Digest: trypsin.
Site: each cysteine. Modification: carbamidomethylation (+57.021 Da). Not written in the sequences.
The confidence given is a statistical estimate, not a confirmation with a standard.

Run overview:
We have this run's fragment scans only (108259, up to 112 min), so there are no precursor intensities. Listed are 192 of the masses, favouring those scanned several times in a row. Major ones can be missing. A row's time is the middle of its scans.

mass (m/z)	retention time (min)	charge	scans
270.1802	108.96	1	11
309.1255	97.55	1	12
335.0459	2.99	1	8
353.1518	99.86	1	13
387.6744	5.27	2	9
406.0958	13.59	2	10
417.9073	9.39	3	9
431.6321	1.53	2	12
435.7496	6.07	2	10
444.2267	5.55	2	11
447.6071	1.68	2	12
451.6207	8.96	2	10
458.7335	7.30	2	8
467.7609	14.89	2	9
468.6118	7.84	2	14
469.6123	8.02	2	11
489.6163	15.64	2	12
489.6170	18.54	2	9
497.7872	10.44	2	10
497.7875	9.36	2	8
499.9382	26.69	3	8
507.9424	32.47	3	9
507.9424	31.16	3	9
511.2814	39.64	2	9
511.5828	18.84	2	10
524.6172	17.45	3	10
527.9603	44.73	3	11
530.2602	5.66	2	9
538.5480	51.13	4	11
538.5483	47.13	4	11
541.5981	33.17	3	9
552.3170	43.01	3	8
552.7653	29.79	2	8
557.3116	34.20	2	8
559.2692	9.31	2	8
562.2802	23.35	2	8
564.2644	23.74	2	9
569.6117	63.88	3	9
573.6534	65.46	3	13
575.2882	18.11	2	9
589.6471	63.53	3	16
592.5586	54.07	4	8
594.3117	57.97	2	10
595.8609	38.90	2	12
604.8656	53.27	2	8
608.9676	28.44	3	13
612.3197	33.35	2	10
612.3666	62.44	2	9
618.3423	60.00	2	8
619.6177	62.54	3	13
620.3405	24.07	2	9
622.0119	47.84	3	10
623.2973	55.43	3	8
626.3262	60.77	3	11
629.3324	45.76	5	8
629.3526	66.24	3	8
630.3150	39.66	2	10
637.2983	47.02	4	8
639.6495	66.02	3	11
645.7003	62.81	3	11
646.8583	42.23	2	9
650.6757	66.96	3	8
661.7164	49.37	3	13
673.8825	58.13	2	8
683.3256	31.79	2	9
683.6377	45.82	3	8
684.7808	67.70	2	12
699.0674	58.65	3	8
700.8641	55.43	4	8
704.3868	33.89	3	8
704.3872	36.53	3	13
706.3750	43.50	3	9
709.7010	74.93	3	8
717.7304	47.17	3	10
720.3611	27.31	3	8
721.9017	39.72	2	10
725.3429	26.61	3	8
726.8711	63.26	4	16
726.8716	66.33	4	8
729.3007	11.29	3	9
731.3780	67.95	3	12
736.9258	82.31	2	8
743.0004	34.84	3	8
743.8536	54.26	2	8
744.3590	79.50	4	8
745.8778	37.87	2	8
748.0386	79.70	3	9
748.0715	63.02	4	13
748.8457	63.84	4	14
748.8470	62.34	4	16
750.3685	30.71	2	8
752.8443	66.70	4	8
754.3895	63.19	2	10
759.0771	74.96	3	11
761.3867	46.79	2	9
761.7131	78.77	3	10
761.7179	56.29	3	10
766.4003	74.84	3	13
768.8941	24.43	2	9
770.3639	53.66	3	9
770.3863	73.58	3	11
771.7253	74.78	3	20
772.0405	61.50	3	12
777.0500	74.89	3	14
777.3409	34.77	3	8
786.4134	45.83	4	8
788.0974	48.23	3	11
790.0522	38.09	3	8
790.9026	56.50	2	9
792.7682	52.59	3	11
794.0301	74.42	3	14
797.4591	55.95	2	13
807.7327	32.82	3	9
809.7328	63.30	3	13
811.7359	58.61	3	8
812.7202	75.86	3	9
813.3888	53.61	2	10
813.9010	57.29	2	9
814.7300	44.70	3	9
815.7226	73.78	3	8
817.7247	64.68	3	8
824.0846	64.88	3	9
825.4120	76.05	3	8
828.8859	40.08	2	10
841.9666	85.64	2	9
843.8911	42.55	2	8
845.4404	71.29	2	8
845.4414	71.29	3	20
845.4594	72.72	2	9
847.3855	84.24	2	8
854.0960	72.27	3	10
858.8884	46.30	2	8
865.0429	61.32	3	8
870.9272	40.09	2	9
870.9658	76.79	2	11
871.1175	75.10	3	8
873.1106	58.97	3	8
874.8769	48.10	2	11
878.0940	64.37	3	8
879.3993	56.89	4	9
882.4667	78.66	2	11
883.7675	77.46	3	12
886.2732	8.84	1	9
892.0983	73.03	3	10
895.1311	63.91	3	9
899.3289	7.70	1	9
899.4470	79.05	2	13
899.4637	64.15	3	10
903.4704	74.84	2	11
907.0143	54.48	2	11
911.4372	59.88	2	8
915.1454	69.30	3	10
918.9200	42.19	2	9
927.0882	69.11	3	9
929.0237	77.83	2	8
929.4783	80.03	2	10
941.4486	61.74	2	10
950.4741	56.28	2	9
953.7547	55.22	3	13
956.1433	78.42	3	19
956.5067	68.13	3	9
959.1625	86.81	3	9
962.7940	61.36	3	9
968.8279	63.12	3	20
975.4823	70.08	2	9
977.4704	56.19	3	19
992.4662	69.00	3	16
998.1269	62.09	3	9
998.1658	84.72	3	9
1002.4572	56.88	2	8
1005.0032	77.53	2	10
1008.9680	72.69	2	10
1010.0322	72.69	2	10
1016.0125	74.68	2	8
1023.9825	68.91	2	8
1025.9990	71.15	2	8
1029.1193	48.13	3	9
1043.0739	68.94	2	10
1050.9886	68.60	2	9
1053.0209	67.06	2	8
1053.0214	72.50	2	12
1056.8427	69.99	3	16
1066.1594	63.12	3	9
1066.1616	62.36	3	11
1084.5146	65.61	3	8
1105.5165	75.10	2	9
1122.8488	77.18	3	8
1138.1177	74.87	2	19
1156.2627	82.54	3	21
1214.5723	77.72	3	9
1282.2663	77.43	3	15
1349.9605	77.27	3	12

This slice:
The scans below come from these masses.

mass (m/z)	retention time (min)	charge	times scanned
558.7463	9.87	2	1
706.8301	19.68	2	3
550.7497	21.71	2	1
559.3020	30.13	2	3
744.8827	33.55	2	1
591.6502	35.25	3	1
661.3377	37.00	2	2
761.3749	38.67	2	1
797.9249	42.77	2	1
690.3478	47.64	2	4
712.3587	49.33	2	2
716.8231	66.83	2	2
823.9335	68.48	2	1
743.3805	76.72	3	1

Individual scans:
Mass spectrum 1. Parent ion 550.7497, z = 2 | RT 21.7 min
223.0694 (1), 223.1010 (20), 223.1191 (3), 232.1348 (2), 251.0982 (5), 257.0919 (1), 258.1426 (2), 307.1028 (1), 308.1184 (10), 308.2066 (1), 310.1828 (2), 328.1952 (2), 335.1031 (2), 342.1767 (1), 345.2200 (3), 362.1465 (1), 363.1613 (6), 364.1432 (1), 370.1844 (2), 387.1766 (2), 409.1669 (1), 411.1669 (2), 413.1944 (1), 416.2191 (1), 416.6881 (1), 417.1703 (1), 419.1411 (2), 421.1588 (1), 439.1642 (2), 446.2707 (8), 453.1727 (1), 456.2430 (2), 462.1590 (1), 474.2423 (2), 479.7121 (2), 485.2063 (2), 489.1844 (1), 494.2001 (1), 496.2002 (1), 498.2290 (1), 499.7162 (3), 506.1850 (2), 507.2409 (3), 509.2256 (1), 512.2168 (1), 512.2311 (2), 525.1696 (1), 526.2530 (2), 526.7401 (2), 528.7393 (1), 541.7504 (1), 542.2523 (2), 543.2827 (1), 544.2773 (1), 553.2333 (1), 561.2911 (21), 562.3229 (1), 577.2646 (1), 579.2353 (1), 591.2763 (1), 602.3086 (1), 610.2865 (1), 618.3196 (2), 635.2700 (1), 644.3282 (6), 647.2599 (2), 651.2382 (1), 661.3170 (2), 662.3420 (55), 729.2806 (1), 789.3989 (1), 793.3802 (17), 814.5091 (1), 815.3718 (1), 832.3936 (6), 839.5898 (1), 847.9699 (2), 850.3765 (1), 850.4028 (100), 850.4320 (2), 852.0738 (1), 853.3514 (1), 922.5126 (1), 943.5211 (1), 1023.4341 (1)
Fragment matches: 232.1348 y2 +GR | 345.2200 y3 +L | 446.2707 y4 +T | 561.2911 y5 +D | 662.3420 y6 +T | 793.3802 y7 +M | 850.4028 y8 +G | 507.2409 y9²⁺ +Y | 251.0982 b2 +SY | 308.1184 b3 +G | 439.1642 b4 +M | 328.1952 y3-NH3 | 543.2827 y5-H2O | 544.2773 y5-NH3 | 644.3282 y6-H2O | 832.3936 y8-H2O | 498.2290 y9-H2O²⁺ | 421.1588 b4-H2O | 411.1669 a4 | 541.7504 parent-H2O²⁺ | 542.2523 parent-NH3²⁺
Best candidate: SYGMTDTLGR, 99%

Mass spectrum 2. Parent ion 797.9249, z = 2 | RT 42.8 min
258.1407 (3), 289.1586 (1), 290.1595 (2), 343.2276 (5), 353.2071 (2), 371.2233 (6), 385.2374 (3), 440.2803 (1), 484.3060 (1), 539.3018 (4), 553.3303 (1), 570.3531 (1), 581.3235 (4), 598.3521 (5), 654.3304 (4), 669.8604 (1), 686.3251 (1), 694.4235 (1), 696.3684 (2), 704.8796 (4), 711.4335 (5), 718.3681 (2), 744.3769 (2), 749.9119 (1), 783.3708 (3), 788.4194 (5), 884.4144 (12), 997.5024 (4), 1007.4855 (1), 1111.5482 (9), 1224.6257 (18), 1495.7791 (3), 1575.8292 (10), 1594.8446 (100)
Fragment matches: 289.1586 y2 +NR | 539.3018 y4 +HL | 654.3304 y5 +D | 783.3708 y6 +E | 884.4144 y7 +T | 997.5024 y8 +I | 1111.5482 y9 +N | 1224.6257 y10 +L | 704.8796 y12²⁺ +AI | 1495.7791 y13 +S | 258.1407 b3 +VSA | 371.2233 b4 +I | 484.3060 b5 +L | 598.3521 b6 +N | 711.4335 b7 +I | 696.3684 y12-NH3²⁺ | 581.3235 b6-NH3 | 570.3531 a6 | 1594.8446 parent
Best candidate: VSAILNITEDHLNR, 99%

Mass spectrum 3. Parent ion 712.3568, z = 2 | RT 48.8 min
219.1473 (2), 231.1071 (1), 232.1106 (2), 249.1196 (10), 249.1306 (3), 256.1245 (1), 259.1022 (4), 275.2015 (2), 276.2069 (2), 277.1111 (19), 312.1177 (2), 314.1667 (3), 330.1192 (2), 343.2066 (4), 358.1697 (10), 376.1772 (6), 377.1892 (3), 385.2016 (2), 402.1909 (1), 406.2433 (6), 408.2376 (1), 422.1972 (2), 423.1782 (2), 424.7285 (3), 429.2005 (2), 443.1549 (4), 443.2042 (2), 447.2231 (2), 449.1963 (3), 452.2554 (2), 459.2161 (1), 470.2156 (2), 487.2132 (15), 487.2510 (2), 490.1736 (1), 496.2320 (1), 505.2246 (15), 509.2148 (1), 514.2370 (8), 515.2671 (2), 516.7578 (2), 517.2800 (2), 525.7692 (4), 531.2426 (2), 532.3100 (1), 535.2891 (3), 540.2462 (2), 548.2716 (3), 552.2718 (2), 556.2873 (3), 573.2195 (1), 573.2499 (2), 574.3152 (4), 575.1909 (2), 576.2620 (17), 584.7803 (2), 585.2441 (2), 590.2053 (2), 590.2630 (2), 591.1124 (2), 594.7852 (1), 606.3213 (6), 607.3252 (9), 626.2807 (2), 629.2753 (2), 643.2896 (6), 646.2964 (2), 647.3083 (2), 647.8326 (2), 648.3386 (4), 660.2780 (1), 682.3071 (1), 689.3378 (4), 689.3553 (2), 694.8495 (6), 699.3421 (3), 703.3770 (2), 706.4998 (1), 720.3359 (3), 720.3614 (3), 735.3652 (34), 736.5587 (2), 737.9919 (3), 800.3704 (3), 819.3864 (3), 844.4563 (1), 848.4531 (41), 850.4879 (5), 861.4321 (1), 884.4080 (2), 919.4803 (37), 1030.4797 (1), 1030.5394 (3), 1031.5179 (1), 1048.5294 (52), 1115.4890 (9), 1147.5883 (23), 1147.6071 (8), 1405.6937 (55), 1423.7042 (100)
Fragment matches: 275.2015 y2 +KK | 406.2433 y3 +M | 535.2891 y4 +E | 606.3213 y5 +A | 735.3652 y6 +E | 848.4531 y7 +L | 424.7285 y7²⁺ | 919.4803 y8 +A | 1048.5294 y9 +E | 1147.6071 y10 +V | 574.3152 y10²⁺ | 647.8326 y11²⁺ +F | 277.1111 b2 +EF | 376.1772 b3 +V | 505.2246 b4 +E | 576.2620 b5 +A | 689.3553 b6 +L | 517.2800 y4-H2O | 1030.5394 y9-H2O | 1031.5179 y9-NH3 | 259.1022 b2-H2O | 358.1697 b3-H2O | 487.2132 b4-H2O | 800.3704 b7-H2O | 249.1196 a2 | 548.2716 a5 | 1423.7042 parent | 314.1667 internal EAL | 447.2231 internal FVEA
Best candidate: EFVEALEAEMKK, 99%

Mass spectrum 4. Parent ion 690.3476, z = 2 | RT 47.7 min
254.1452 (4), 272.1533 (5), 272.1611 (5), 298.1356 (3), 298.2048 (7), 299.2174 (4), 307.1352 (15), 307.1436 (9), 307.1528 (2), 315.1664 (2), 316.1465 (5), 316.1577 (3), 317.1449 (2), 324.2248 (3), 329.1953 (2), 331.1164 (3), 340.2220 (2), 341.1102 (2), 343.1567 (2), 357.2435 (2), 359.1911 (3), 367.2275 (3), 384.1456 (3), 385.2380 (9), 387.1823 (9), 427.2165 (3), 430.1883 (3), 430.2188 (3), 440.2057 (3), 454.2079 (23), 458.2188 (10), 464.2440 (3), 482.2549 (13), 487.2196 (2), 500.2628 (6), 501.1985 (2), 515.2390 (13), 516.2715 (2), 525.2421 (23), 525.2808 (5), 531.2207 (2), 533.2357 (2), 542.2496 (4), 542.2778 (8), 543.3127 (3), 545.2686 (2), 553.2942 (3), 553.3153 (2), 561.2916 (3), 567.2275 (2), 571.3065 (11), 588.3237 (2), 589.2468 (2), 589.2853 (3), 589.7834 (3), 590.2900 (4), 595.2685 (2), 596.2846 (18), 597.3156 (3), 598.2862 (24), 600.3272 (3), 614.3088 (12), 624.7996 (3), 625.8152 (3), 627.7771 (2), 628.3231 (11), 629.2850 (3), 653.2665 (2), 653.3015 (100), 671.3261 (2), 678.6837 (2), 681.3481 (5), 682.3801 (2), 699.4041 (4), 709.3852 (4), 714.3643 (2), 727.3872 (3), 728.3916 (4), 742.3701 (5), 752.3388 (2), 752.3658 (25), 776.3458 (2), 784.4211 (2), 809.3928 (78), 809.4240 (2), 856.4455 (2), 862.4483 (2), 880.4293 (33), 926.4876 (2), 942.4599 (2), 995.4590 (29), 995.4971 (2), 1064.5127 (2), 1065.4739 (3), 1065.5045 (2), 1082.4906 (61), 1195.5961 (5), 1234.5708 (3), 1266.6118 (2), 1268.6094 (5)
Fragment matches: 307.1436 y2 +CK | 454.2079 y3 +F | 525.2421 y4 +A | 596.2846 y5 +A | 653.3015 y6 +G | 752.3658 y7 +V | 809.3928 y8 +G | 880.4293 y9 +A | 995.4590 y10 +D | 1082.4906 y11 +S | 1195.5961 y12 +I | 598.2862 y12²⁺ | 1266.6118 y13 +A | 298.2048 b3 +LAI | 385.2380 b4 +S | 500.2628 b5 +D | 571.3065 b6 +A | 628.3231 b7 +G | 727.3872 b8 +V | 784.4211 b9 +G | 926.4876 b11 +AA | 1065.4739 y11-NH3 | 533.2357 y11-NH3²⁺ | 589.2853 y12-H2O²⁺ | 589.7834 y12-NH3²⁺ | 624.7996 y13-H2O²⁺ | 367.2275 b4-H2O | 482.2549 b5-H2O | 553.2942 b6-H2O | 709.3852 b8-H2O | 543.3127 a6 | 600.3272 a7 | 699.4041 a8 | 681.3481 parent-H2O²⁺ | 272.1611 internal AIS | 298.1356 internal ISD-H2O | 316.1465 internal ISD | 343.1567 internal DAGV | 387.1823 internal AISD | 590.2900 y12-NH3²⁺ M+1
Best candidate: LAISDAGVGAAFCK, 99%

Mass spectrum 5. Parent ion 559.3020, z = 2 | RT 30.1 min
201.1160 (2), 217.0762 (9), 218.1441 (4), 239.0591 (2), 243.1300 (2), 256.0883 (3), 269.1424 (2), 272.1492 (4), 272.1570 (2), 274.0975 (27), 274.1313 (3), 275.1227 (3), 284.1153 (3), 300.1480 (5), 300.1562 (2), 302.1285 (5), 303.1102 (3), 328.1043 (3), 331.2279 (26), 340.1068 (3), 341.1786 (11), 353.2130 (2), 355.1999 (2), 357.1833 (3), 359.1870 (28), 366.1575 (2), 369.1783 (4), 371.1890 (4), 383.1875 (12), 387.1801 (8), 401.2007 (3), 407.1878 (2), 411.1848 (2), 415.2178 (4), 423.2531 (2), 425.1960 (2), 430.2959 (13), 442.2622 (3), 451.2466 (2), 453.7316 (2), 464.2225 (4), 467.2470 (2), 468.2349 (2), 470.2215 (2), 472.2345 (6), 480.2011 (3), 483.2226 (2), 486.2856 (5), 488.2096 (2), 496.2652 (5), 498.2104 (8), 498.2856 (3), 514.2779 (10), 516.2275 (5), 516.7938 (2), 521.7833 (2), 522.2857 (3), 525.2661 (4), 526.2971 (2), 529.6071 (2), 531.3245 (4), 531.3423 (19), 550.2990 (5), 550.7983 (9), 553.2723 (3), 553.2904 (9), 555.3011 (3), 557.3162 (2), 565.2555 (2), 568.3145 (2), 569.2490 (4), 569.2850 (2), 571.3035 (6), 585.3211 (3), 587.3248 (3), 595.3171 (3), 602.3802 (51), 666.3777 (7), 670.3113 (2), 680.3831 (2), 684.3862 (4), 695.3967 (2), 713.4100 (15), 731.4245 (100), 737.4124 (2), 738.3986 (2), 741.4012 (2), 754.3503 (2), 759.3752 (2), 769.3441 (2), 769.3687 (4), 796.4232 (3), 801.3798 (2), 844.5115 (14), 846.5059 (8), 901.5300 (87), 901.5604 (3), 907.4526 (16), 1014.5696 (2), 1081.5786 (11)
Fragment matches: 218.1441 y2 +AK | 331.2279 y3 +L | 430.2959 y4 +V | 531.3423 y5 +T | 602.3802 y6 +A | 731.4245 y7 +E | 844.5115 y8 +L | 901.5300 y9 +G | 217.0762 b2 +SE | 274.0975 b3 +G | 387.1801 b4 +L | 516.2275 b5 +E | 713.4100 y7-H2O | 442.2622 y9-H2O²⁺ | 256.0883 b3-H2O | 369.1783 b4-H2O | 498.2104 b5-H2O | 569.2490 b6-H2O | 670.3113 b7-H2O | 769.3687 b8-H2O | 359.1870 a4 | 550.2990 parent-H2O²⁺ | 550.7983 parent-NH3²⁺ | 243.1300 internal LE | 272.1570 internal ATV | 302.1285 internal EAT | 371.1890 internal GLEA | 401.2007 internal EATV
Best candidate: SEGLEATVLAK, 99%

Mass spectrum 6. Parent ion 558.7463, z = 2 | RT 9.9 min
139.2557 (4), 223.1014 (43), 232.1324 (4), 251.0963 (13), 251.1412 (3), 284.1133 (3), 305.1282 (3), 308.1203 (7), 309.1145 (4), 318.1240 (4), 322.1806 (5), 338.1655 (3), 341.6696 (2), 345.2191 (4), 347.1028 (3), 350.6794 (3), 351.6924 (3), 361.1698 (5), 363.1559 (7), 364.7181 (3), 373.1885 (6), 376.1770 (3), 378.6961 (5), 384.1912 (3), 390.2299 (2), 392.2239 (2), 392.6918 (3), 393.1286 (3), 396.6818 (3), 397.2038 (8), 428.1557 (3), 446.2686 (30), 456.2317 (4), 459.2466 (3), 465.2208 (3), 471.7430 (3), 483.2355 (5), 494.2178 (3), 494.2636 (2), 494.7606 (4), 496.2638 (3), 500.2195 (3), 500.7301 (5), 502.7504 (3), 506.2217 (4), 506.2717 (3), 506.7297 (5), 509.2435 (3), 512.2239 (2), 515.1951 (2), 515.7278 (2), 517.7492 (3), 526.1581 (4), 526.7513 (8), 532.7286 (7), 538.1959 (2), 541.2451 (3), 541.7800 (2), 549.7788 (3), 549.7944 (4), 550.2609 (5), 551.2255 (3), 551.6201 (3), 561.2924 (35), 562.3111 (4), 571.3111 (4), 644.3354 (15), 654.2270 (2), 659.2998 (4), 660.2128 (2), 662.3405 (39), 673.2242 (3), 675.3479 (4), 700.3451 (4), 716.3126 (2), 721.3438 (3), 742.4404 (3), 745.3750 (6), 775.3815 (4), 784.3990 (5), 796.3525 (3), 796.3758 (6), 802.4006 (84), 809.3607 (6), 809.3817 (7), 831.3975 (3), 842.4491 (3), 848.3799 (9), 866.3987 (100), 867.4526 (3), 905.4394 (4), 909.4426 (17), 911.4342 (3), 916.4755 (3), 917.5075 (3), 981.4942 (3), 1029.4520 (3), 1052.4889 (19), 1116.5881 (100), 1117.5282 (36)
Compared with scan 1, the neutral mass is about 15.99 Da heavier. Shared peaks include that scan's b2, b3, y3, y4, y5 and y6. Shifted by that mass: scan 1's y7 to 809.3817, y8 to 866.3987.
Fragment matches: 345.2191 y3 +LGR | 446.2686 y4 +T | 561.2924 y5 +D | 662.3405 y6 +T | 809.3817 y7 +M(+15.99) | 866.3987 y8 +G | 1029.4520 y9 +Y | 251.0963 b2 +SY | 308.1203 b3 +G | 644.3354 y6-H2O | 745.3750 y7-CH4SO | 396.6818 y7-NH3²⁺ | 802.4006 y8-CH4SO | 848.3799 y8-H2O | 506.2217 y9-H2O²⁺ | 506.7297 y9-NH3²⁺ | 538.1959 b5-H2O | 223.1014 a2 | 526.7513 parent-CH4SO²⁺ | 318.1240 internal TDT
Best candidate: SYGM(+15.99)TDTLGR, 99%

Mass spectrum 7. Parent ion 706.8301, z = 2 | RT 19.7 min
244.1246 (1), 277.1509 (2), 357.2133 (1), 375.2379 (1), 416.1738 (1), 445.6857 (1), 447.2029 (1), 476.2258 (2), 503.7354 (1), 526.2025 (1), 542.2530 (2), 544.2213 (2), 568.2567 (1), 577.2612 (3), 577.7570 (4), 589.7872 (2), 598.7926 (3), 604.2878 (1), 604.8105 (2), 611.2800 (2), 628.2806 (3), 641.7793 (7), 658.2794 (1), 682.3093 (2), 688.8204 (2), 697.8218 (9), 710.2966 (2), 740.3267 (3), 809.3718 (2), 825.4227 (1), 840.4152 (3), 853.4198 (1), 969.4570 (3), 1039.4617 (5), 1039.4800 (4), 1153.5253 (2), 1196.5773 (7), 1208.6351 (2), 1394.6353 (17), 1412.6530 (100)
Fragment matches: 604.2878 y5 | 840.4152 y7 +HV | 969.4570 y8 +E | 542.2530 y9²⁺ +N | 1196.5773 y10 +I | 598.7926 y10²⁺ | 710.2966 b6 | 809.3718 b7 +V | 244.1246 y2-NH3 | 357.2133 y3-NH3 | 476.2258 y8-H2O²⁺ | 589.7872 y10-H2O²⁺ | 682.3093 a6 | 697.8218 parent-H2O²⁺ | 1412.6530 parent
Best candidate: TDINEHVDDINK, 99%

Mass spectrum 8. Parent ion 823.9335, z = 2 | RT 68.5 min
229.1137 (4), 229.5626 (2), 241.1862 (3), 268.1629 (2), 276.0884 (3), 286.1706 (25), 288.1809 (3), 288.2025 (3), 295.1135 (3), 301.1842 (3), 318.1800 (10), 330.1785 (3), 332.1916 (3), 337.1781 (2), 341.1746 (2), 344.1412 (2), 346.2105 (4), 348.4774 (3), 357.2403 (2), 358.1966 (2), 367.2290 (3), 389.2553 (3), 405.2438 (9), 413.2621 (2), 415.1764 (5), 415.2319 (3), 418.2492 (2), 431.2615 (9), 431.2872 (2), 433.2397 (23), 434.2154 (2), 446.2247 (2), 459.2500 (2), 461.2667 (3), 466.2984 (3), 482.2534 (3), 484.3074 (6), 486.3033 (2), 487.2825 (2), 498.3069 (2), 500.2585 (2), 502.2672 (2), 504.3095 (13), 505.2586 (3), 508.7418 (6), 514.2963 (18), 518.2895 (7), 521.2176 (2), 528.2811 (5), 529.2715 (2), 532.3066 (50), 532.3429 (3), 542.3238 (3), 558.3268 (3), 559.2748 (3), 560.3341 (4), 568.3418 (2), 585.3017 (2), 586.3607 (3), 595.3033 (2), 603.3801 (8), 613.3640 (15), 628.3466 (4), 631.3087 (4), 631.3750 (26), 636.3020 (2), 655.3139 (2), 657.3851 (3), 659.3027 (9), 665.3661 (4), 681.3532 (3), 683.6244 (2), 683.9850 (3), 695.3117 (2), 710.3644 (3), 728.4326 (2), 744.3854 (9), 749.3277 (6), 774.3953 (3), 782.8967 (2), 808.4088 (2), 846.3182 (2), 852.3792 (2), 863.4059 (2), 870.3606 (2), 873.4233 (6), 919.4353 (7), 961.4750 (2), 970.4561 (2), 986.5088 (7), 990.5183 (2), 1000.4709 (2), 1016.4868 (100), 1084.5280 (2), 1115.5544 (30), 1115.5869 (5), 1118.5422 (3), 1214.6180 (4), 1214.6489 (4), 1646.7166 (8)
Fragment matches: 434.2154 y4 | 505.2586 y5 +A | 749.3277 y7 +DE | 919.4353 y9 +GL | 1016.4868 y10 +P | 508.7418 y10²⁺ | 1115.5544 y11 +V | 1214.6180 y12 +V | 681.3532 y13²⁺ +F | 286.1706 b3 +TLA | 433.2397 b4 +F | 532.3066 b5 +V | 631.3750 b6 +V | 728.4326 b7 +P | 268.1629 b3-H2O | 415.2319 b4-H2O | 514.2963 b5-H2O | 613.3640 b6-H2O | 405.2438 a4 | 603.3801 a6 | 318.1800 internal AFV | 346.2105 internal FVV | 367.2290 internal VPGL | 431.2615 internal LAFV
Best candidate: TLAFVVPGLDEAASEK, 90%
Probably mixed in: ALDDLMIELDGTPNK/2 at m/z 822.91, with 415.1764 b4 | 459.2500 y4 | 659.3027 b6 | 744.3854 y7 | 873.4233 y8 | 986.5088 y9

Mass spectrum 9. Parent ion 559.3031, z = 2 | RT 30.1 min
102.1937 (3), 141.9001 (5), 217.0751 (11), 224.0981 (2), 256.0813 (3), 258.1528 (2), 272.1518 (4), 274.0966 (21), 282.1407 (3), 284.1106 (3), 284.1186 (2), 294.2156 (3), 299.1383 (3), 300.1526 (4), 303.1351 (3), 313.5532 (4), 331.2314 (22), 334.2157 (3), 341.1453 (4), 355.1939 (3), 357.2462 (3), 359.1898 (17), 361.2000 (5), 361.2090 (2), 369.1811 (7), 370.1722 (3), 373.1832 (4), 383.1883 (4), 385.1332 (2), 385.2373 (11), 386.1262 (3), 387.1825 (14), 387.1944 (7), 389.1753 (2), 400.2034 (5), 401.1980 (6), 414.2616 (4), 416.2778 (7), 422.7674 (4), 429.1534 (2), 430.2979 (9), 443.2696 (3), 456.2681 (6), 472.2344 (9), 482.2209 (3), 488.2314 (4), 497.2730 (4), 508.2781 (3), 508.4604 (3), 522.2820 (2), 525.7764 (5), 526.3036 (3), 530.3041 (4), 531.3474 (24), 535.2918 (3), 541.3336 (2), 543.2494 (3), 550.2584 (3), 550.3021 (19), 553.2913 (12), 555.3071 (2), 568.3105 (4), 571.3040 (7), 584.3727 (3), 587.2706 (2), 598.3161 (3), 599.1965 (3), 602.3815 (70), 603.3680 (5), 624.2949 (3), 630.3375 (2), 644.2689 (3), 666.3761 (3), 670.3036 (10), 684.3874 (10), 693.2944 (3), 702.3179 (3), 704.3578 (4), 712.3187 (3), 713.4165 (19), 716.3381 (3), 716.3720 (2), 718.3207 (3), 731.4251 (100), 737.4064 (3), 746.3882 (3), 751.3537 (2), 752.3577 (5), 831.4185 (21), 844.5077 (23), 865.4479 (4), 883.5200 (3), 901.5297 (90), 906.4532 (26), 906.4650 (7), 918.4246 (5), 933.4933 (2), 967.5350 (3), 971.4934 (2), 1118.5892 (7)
Same precursor as scan 5 and at about the same time. Shared peaks include scan 5's b4, y3, y4, y5, y6, y7, y8 and y9.
Fragment matches: 331.2314 y3 +LAK | 430.2979 y4 +V | 531.3474 y5 +T | 602.3815 y6 +A | 731.4251 y7 +E | 844.5077 y8 +L | 901.5297 y9 +G | 274.0966 b3 +SEG | 387.1825 b4 +L | 587.2706 b6 +EA | 971.4934 b10 | 584.3727 y6-H2O | 713.4165 y7-H2O | 883.5200 y9-H2O | 670.3036 b7-H2O | 359.1898 a4 | 550.3021 parent-H2O²⁺ | 282.1407 internal EGL-H2O | 300.1526 internal EGL | 401.1980 internal EATV
Best candidate: SEGLEATVLAK, 99%

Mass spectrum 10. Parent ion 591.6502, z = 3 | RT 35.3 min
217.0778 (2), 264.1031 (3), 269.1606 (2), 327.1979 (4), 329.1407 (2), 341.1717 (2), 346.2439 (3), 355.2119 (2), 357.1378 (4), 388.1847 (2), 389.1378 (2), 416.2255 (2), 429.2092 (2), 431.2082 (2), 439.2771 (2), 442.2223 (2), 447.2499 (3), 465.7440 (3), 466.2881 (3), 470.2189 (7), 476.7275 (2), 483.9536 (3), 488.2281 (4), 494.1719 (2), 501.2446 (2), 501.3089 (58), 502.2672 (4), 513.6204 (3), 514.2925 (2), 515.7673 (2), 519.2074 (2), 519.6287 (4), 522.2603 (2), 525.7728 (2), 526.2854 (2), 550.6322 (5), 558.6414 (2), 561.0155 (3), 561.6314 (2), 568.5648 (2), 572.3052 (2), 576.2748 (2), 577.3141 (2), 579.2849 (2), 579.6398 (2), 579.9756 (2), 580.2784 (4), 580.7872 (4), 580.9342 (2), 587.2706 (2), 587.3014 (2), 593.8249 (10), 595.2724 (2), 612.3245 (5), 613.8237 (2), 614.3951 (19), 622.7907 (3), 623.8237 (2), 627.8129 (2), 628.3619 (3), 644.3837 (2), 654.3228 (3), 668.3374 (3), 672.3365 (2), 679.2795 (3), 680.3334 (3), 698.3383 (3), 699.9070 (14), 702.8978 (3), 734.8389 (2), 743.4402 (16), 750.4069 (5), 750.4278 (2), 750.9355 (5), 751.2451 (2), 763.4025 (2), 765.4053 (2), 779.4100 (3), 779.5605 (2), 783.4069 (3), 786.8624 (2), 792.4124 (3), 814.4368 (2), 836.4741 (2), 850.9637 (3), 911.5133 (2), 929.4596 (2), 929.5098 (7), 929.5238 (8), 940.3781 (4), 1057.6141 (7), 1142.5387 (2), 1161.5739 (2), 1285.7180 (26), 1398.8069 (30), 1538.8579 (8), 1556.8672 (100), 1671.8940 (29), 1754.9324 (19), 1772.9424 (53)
Fragment matches: 501.3089 y4 | 614.3951 y5 +I | 743.4402 y6 +E | 929.5238 y7 +W | 1057.6141 y8 +K | 593.8249 y9²⁺ +E | 1285.7180 y10 +V | 1398.8069 y11 +L | 699.9070 y11²⁺ | 750.4278 y12²⁺ +T | 1556.8672 y13 +G | 519.6287 y13³⁺ | 1671.8940 y14 +D | 217.0778 b2 +TD | 488.2281 b5 +GTL | 587.3014 b6 +V | 515.7673 b9²⁺ +EKW | 580.2784 b10²⁺ +E | 911.5133 y7-H2O | 1538.8579 y13-H2O | 357.1378 b4-H2O | 470.2189 b5-H2O | 698.3383 b7-H2O | 1142.5387 b10-NH3 | 627.8129 b11-H2O²⁺ | 1772.9424 parent | 429.2092 internal WEI
Best candidate: TDGTLVEKWEIPTRK, 99%

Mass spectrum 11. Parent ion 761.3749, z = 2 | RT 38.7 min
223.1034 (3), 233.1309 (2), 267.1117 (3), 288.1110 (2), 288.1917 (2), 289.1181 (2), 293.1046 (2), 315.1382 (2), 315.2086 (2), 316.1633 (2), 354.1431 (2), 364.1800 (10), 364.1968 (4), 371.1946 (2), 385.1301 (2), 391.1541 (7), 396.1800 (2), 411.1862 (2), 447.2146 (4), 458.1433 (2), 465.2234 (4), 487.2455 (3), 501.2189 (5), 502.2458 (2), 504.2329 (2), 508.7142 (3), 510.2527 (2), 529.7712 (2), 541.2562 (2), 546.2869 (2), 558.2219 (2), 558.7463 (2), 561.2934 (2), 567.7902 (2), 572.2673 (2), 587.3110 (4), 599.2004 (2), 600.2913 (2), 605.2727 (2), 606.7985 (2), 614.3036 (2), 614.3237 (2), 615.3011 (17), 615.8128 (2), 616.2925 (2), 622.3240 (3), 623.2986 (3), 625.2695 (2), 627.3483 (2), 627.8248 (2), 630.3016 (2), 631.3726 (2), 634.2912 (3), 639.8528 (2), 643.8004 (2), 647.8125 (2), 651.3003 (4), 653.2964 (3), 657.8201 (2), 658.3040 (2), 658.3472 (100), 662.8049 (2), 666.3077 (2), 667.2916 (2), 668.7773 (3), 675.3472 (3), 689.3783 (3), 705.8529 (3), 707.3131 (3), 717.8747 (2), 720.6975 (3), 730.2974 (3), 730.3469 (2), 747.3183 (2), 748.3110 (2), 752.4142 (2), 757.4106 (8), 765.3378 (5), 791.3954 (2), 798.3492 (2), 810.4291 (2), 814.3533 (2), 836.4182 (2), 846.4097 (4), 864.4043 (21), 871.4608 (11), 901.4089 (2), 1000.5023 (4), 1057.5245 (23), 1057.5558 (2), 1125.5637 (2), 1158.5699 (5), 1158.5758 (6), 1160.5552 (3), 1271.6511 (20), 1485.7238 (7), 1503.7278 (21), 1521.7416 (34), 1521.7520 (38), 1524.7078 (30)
Fragment matches: 561.2934 y5 | 658.3472 y6 +P | 757.4106 y7 +V | 871.4608 y8 +N | 1000.5023 y9 +E | 1057.5245 y10 +G | 1158.5758 y11 +T | 1271.6511 y12 +L | 364.1800 b3 +SYL | 651.3003 b6 +TGE | 765.3378 b7 +N | 864.4043 b8 +V | 627.8248 y12-NH3²⁺ | 747.3183 b7-H2O | 748.3110 b7-NH3 | 223.1034 a2 | 623.2986 a6 | 1521.7520 parent
Best candidate: SYLTGENVPESIGR, 99%

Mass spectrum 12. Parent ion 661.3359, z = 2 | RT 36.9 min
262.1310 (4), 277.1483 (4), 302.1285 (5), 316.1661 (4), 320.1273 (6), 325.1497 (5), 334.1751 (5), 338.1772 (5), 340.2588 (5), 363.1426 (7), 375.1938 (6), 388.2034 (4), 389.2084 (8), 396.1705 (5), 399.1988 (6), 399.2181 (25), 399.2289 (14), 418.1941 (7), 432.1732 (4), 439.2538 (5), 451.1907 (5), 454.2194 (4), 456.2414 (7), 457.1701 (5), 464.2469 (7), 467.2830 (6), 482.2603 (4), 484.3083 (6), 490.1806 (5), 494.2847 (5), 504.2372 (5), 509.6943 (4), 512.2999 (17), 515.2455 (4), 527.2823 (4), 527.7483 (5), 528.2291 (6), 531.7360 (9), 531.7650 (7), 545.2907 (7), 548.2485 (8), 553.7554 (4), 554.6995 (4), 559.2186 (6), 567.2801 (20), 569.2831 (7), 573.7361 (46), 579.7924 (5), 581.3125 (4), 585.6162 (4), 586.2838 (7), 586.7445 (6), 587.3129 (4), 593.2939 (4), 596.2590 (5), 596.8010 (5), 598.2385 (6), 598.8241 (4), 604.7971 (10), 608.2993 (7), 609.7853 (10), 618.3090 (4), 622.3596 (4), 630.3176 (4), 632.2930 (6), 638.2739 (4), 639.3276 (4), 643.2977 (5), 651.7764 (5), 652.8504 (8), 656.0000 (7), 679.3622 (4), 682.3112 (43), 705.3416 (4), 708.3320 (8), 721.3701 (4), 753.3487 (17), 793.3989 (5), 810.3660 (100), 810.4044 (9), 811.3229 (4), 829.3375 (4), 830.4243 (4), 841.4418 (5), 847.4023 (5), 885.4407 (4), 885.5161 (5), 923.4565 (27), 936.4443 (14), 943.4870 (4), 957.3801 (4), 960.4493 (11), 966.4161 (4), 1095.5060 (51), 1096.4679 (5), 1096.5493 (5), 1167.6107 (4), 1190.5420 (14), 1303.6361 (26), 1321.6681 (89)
Fragment matches: 338.1772 y2 +YR | 567.2801 y5 +GAT | 682.3112 y6 +D | 753.3487 y7 +A | 810.3660 y8 +G | 923.4565 y9 +L | 1095.5060 y11 +GD | 548.2485 y11²⁺ | 604.7971 y12²⁺ +I | 399.2289 b4 | 512.2999 b5 +L | 494.2847 b5-H2O | 622.3596 b7-H2O | 484.3083 a5 | 1321.6681 parent | 399.2181 internal IGDL
Best candidate: LIGDLGADGATYR, 99%

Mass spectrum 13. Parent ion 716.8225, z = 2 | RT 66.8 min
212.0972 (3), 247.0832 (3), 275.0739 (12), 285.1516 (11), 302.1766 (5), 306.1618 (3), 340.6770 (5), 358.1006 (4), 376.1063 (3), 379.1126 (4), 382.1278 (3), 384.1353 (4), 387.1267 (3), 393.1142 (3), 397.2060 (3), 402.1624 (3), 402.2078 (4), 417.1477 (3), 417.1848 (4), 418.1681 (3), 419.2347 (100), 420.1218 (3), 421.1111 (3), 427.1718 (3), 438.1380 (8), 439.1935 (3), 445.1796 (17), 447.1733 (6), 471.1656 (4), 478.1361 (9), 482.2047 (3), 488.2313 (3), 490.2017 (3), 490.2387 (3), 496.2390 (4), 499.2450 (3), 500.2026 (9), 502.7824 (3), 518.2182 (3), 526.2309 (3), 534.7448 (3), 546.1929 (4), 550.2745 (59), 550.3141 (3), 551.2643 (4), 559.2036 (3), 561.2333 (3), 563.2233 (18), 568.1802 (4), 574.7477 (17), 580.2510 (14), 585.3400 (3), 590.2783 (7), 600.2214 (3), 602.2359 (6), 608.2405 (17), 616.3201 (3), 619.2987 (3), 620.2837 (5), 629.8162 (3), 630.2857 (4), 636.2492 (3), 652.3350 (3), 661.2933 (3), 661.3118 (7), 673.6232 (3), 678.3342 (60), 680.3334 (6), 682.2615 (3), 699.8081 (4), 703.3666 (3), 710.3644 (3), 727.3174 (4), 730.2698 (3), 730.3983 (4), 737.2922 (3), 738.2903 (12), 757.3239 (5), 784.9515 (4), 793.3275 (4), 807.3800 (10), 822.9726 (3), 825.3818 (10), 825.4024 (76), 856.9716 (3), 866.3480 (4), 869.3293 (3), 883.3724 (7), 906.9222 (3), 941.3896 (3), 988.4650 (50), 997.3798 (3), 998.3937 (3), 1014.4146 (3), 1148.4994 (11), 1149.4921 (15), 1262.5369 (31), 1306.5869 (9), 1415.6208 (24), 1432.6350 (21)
Fragment matches: 419.2347 y3 +PFR | 550.2745 y4 +M | 678.3342 y5 +Q | 825.4024 y6 +F | 988.4650 y7 +Y | 1148.4994 y8 +C | 574.7477 y8²⁺ | 1262.5369 y9 +N | 285.1516 b3 +GLN | 445.1796 b4 +C | 608.2405 b5 +Y | 883.3724 b7 +FQ | 1014.4146 b8 +M | 402.2078 y3-NH3 | 661.3118 y5-NH3 | 427.1718 b4-H2O | 737.2922 b6-H2O | 738.2903 b6-NH3 | 866.3480 b7-NH3 | 997.3798 b8-NH3 | 580.2510 a5 | 1432.6350 parent | 438.1380 internal NCY | 439.1935 internal YFQ | 471.1656 internal CYF
Best candidate: GLNCYFQMPFR, 99%

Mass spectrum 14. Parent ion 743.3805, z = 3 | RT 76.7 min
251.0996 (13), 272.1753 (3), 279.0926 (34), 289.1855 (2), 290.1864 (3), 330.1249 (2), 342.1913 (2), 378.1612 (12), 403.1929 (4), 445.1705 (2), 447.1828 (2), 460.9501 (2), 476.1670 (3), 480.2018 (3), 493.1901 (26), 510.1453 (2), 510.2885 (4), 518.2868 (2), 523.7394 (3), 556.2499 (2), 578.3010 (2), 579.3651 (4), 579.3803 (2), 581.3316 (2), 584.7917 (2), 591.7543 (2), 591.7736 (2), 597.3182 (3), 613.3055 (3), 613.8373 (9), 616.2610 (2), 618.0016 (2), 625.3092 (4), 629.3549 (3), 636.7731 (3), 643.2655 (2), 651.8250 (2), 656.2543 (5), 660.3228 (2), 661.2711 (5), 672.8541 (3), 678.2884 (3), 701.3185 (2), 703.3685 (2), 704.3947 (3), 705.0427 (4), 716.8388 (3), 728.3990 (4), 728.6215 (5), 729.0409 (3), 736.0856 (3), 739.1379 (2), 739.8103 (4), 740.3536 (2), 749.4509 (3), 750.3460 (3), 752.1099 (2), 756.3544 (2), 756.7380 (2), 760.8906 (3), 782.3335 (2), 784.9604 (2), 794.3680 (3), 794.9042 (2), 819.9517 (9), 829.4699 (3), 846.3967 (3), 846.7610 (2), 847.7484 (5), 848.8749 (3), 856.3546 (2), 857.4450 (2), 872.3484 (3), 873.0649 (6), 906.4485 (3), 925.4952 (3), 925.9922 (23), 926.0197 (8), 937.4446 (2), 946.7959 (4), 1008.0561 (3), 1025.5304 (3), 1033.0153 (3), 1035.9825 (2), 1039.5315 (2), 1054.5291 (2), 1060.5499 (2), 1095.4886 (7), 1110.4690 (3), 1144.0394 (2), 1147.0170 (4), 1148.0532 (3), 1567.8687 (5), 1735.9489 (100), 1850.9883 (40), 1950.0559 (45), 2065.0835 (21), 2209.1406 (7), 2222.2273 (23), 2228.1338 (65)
Fragment matches: 289.1855 y3 +AAK | 749.4509 y7 | 613.8373 y11²⁺ | 1567.8687 y14 +LLD | 819.9517 y15²⁺ +A | 1735.9489 y16 +P | 1850.9883 y17 +D | 925.9922 y17²⁺ | 1950.0559 y18 +V | 2065.0835 y19 +D | 279.0926 b2 +YD | 378.1612 b3 +V | 493.1901 b4 +D | 661.2711 b6 +PA | 740.3536 b13²⁺ | 643.2655 b6-H2O | 756.3544 b7-H2O | 1033.0153 b19-NH3²⁺ | 251.0996 a2 | 2228.1338 parent | 330.1249 internal DVD | 510.2885 internal PALLD
Best candidate: YDVDPALLDAKYDSLFIAAK, 90%

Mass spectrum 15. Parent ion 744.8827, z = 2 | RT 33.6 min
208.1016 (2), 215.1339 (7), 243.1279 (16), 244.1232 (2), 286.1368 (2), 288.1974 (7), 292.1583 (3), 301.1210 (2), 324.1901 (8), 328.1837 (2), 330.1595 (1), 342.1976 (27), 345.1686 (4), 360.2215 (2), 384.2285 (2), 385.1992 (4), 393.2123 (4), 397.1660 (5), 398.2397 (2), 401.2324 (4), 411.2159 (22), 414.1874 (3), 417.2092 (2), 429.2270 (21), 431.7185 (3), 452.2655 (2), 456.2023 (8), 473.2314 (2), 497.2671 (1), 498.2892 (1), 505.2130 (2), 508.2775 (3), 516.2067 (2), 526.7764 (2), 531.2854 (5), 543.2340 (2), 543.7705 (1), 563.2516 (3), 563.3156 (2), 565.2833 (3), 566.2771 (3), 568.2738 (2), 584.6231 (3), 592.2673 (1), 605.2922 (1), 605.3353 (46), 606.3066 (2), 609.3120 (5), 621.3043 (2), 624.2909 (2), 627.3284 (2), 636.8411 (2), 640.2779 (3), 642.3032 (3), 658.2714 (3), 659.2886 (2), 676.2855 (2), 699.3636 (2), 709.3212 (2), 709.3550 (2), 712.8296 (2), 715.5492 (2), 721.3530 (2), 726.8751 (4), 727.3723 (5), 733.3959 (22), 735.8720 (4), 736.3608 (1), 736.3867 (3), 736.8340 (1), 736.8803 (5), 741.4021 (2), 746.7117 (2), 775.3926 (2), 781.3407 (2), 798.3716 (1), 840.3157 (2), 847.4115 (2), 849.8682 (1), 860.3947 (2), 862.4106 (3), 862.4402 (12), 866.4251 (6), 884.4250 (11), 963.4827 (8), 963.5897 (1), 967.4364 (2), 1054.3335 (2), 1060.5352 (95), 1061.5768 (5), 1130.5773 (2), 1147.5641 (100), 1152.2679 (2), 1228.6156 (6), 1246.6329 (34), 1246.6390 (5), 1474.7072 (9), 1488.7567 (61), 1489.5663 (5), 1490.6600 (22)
Fragment matches: 288.1974 y2 +IR | 605.3353 y5 +PGY | 733.3959 y6 +Q | 862.4402 y7 +E | 431.7185 y7²⁺ | 963.4827 y8 +T | 1060.5352 y9 +P | 1147.5641 y10 +S | 1246.6390 y11 +V | 243.1279 b2 +EI | 342.1976 b3 +V | 429.2270 b4 +S | 627.3284 b6 +PT | 884.4250 b8 +EQ | 473.2314 y8-H2O²⁺ | 565.2833 y10-H2O²⁺ | 1228.6156 y11-H2O | 324.1901 b3-H2O | 411.2159 b4-H2O | 508.2775 b5-H2O | 609.3120 b6-H2O | 866.4251 b8-H2O | 215.1339 a2 | 735.8720 parent-H2O²⁺ | 736.3867 parent-NH3²⁺ | 1488.7567 parent | 286.1368 internal SPT | 456.2023 internal PTEQ
Best candidate: EIVSPTEQPGYIR, 99%

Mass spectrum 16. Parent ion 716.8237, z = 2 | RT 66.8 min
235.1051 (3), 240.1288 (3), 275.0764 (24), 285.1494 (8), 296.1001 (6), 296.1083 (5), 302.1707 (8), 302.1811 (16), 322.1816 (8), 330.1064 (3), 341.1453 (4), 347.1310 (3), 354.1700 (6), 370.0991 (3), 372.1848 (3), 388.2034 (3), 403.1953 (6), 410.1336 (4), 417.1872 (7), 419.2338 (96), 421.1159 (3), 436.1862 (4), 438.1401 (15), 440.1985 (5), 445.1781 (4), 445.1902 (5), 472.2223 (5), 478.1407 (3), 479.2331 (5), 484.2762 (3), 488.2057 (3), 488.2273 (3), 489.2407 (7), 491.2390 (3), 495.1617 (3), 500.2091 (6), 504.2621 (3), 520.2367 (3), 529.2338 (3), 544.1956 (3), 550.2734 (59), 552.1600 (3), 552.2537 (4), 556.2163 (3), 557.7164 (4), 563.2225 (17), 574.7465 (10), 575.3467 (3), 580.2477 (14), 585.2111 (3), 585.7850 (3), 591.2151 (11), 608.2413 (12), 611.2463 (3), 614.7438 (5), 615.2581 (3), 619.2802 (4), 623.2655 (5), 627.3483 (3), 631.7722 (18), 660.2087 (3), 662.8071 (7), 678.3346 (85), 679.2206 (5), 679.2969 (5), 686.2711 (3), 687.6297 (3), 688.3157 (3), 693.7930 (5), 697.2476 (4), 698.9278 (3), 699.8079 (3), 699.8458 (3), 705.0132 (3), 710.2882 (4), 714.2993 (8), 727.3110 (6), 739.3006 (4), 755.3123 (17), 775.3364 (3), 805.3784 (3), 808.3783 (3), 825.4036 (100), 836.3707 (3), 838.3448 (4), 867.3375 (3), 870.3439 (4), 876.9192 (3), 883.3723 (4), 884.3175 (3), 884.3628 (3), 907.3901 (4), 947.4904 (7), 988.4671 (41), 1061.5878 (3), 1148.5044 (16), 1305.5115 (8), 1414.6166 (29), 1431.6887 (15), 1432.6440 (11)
The same precursor as scan 13 and at about the same time. Shared peaks include that scan's b7, y3, y4, y5, y6, y7, y8 and y8²⁺.
Fragment matches: 322.1816 y2 +FR | 419.2338 y3 +P | 550.2734 y4 +M | 678.3346 y5 +Q | 825.4036 y6 +F | 988.4671 y7 +Y | 1148.5044 y8 +C | 574.7465 y8²⁺ | 631.7722 y9²⁺ +N | 688.3157 y10²⁺ +L | 285.1494 b3 +GLN | 445.1902 b4 +C | 608.2413 b5 +Y | 755.3123 b6 +F | 883.3723 b7 +Q | 808.3783 y6-NH3 | 623.2655 y9-NH3²⁺ | 591.2151 b5-NH3 | 417.1872 a4 | 580.2477 a5 | 1432.6440 parent | 438.1401 internal NCY | 585.2111 internal NCYF
Best candidate: GLNCYFQMPFR, 99%

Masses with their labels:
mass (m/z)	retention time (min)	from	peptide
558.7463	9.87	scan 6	SYGM(+15.99)TDTLGR
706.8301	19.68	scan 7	TDINEHVDDINK
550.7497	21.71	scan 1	SYGMTDTLGR
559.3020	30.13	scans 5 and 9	SEGLEATVLAK
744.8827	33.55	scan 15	EIVSPTEQPGYIR
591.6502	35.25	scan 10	TDGTLVEKWEIPTRK
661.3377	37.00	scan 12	LIGDLGADGATYR
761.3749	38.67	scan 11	SYLTGENVPESIGR
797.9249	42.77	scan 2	VSAILNITEDHLNR
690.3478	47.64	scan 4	LAISDAGVGAAFCK
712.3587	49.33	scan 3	EFVEALEAEMKK
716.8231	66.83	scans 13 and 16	GLNCYFQMPFR
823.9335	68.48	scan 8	TLAFVVPGLDEAASEK
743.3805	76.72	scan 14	YDVDPALLDAKYDSLFIAAK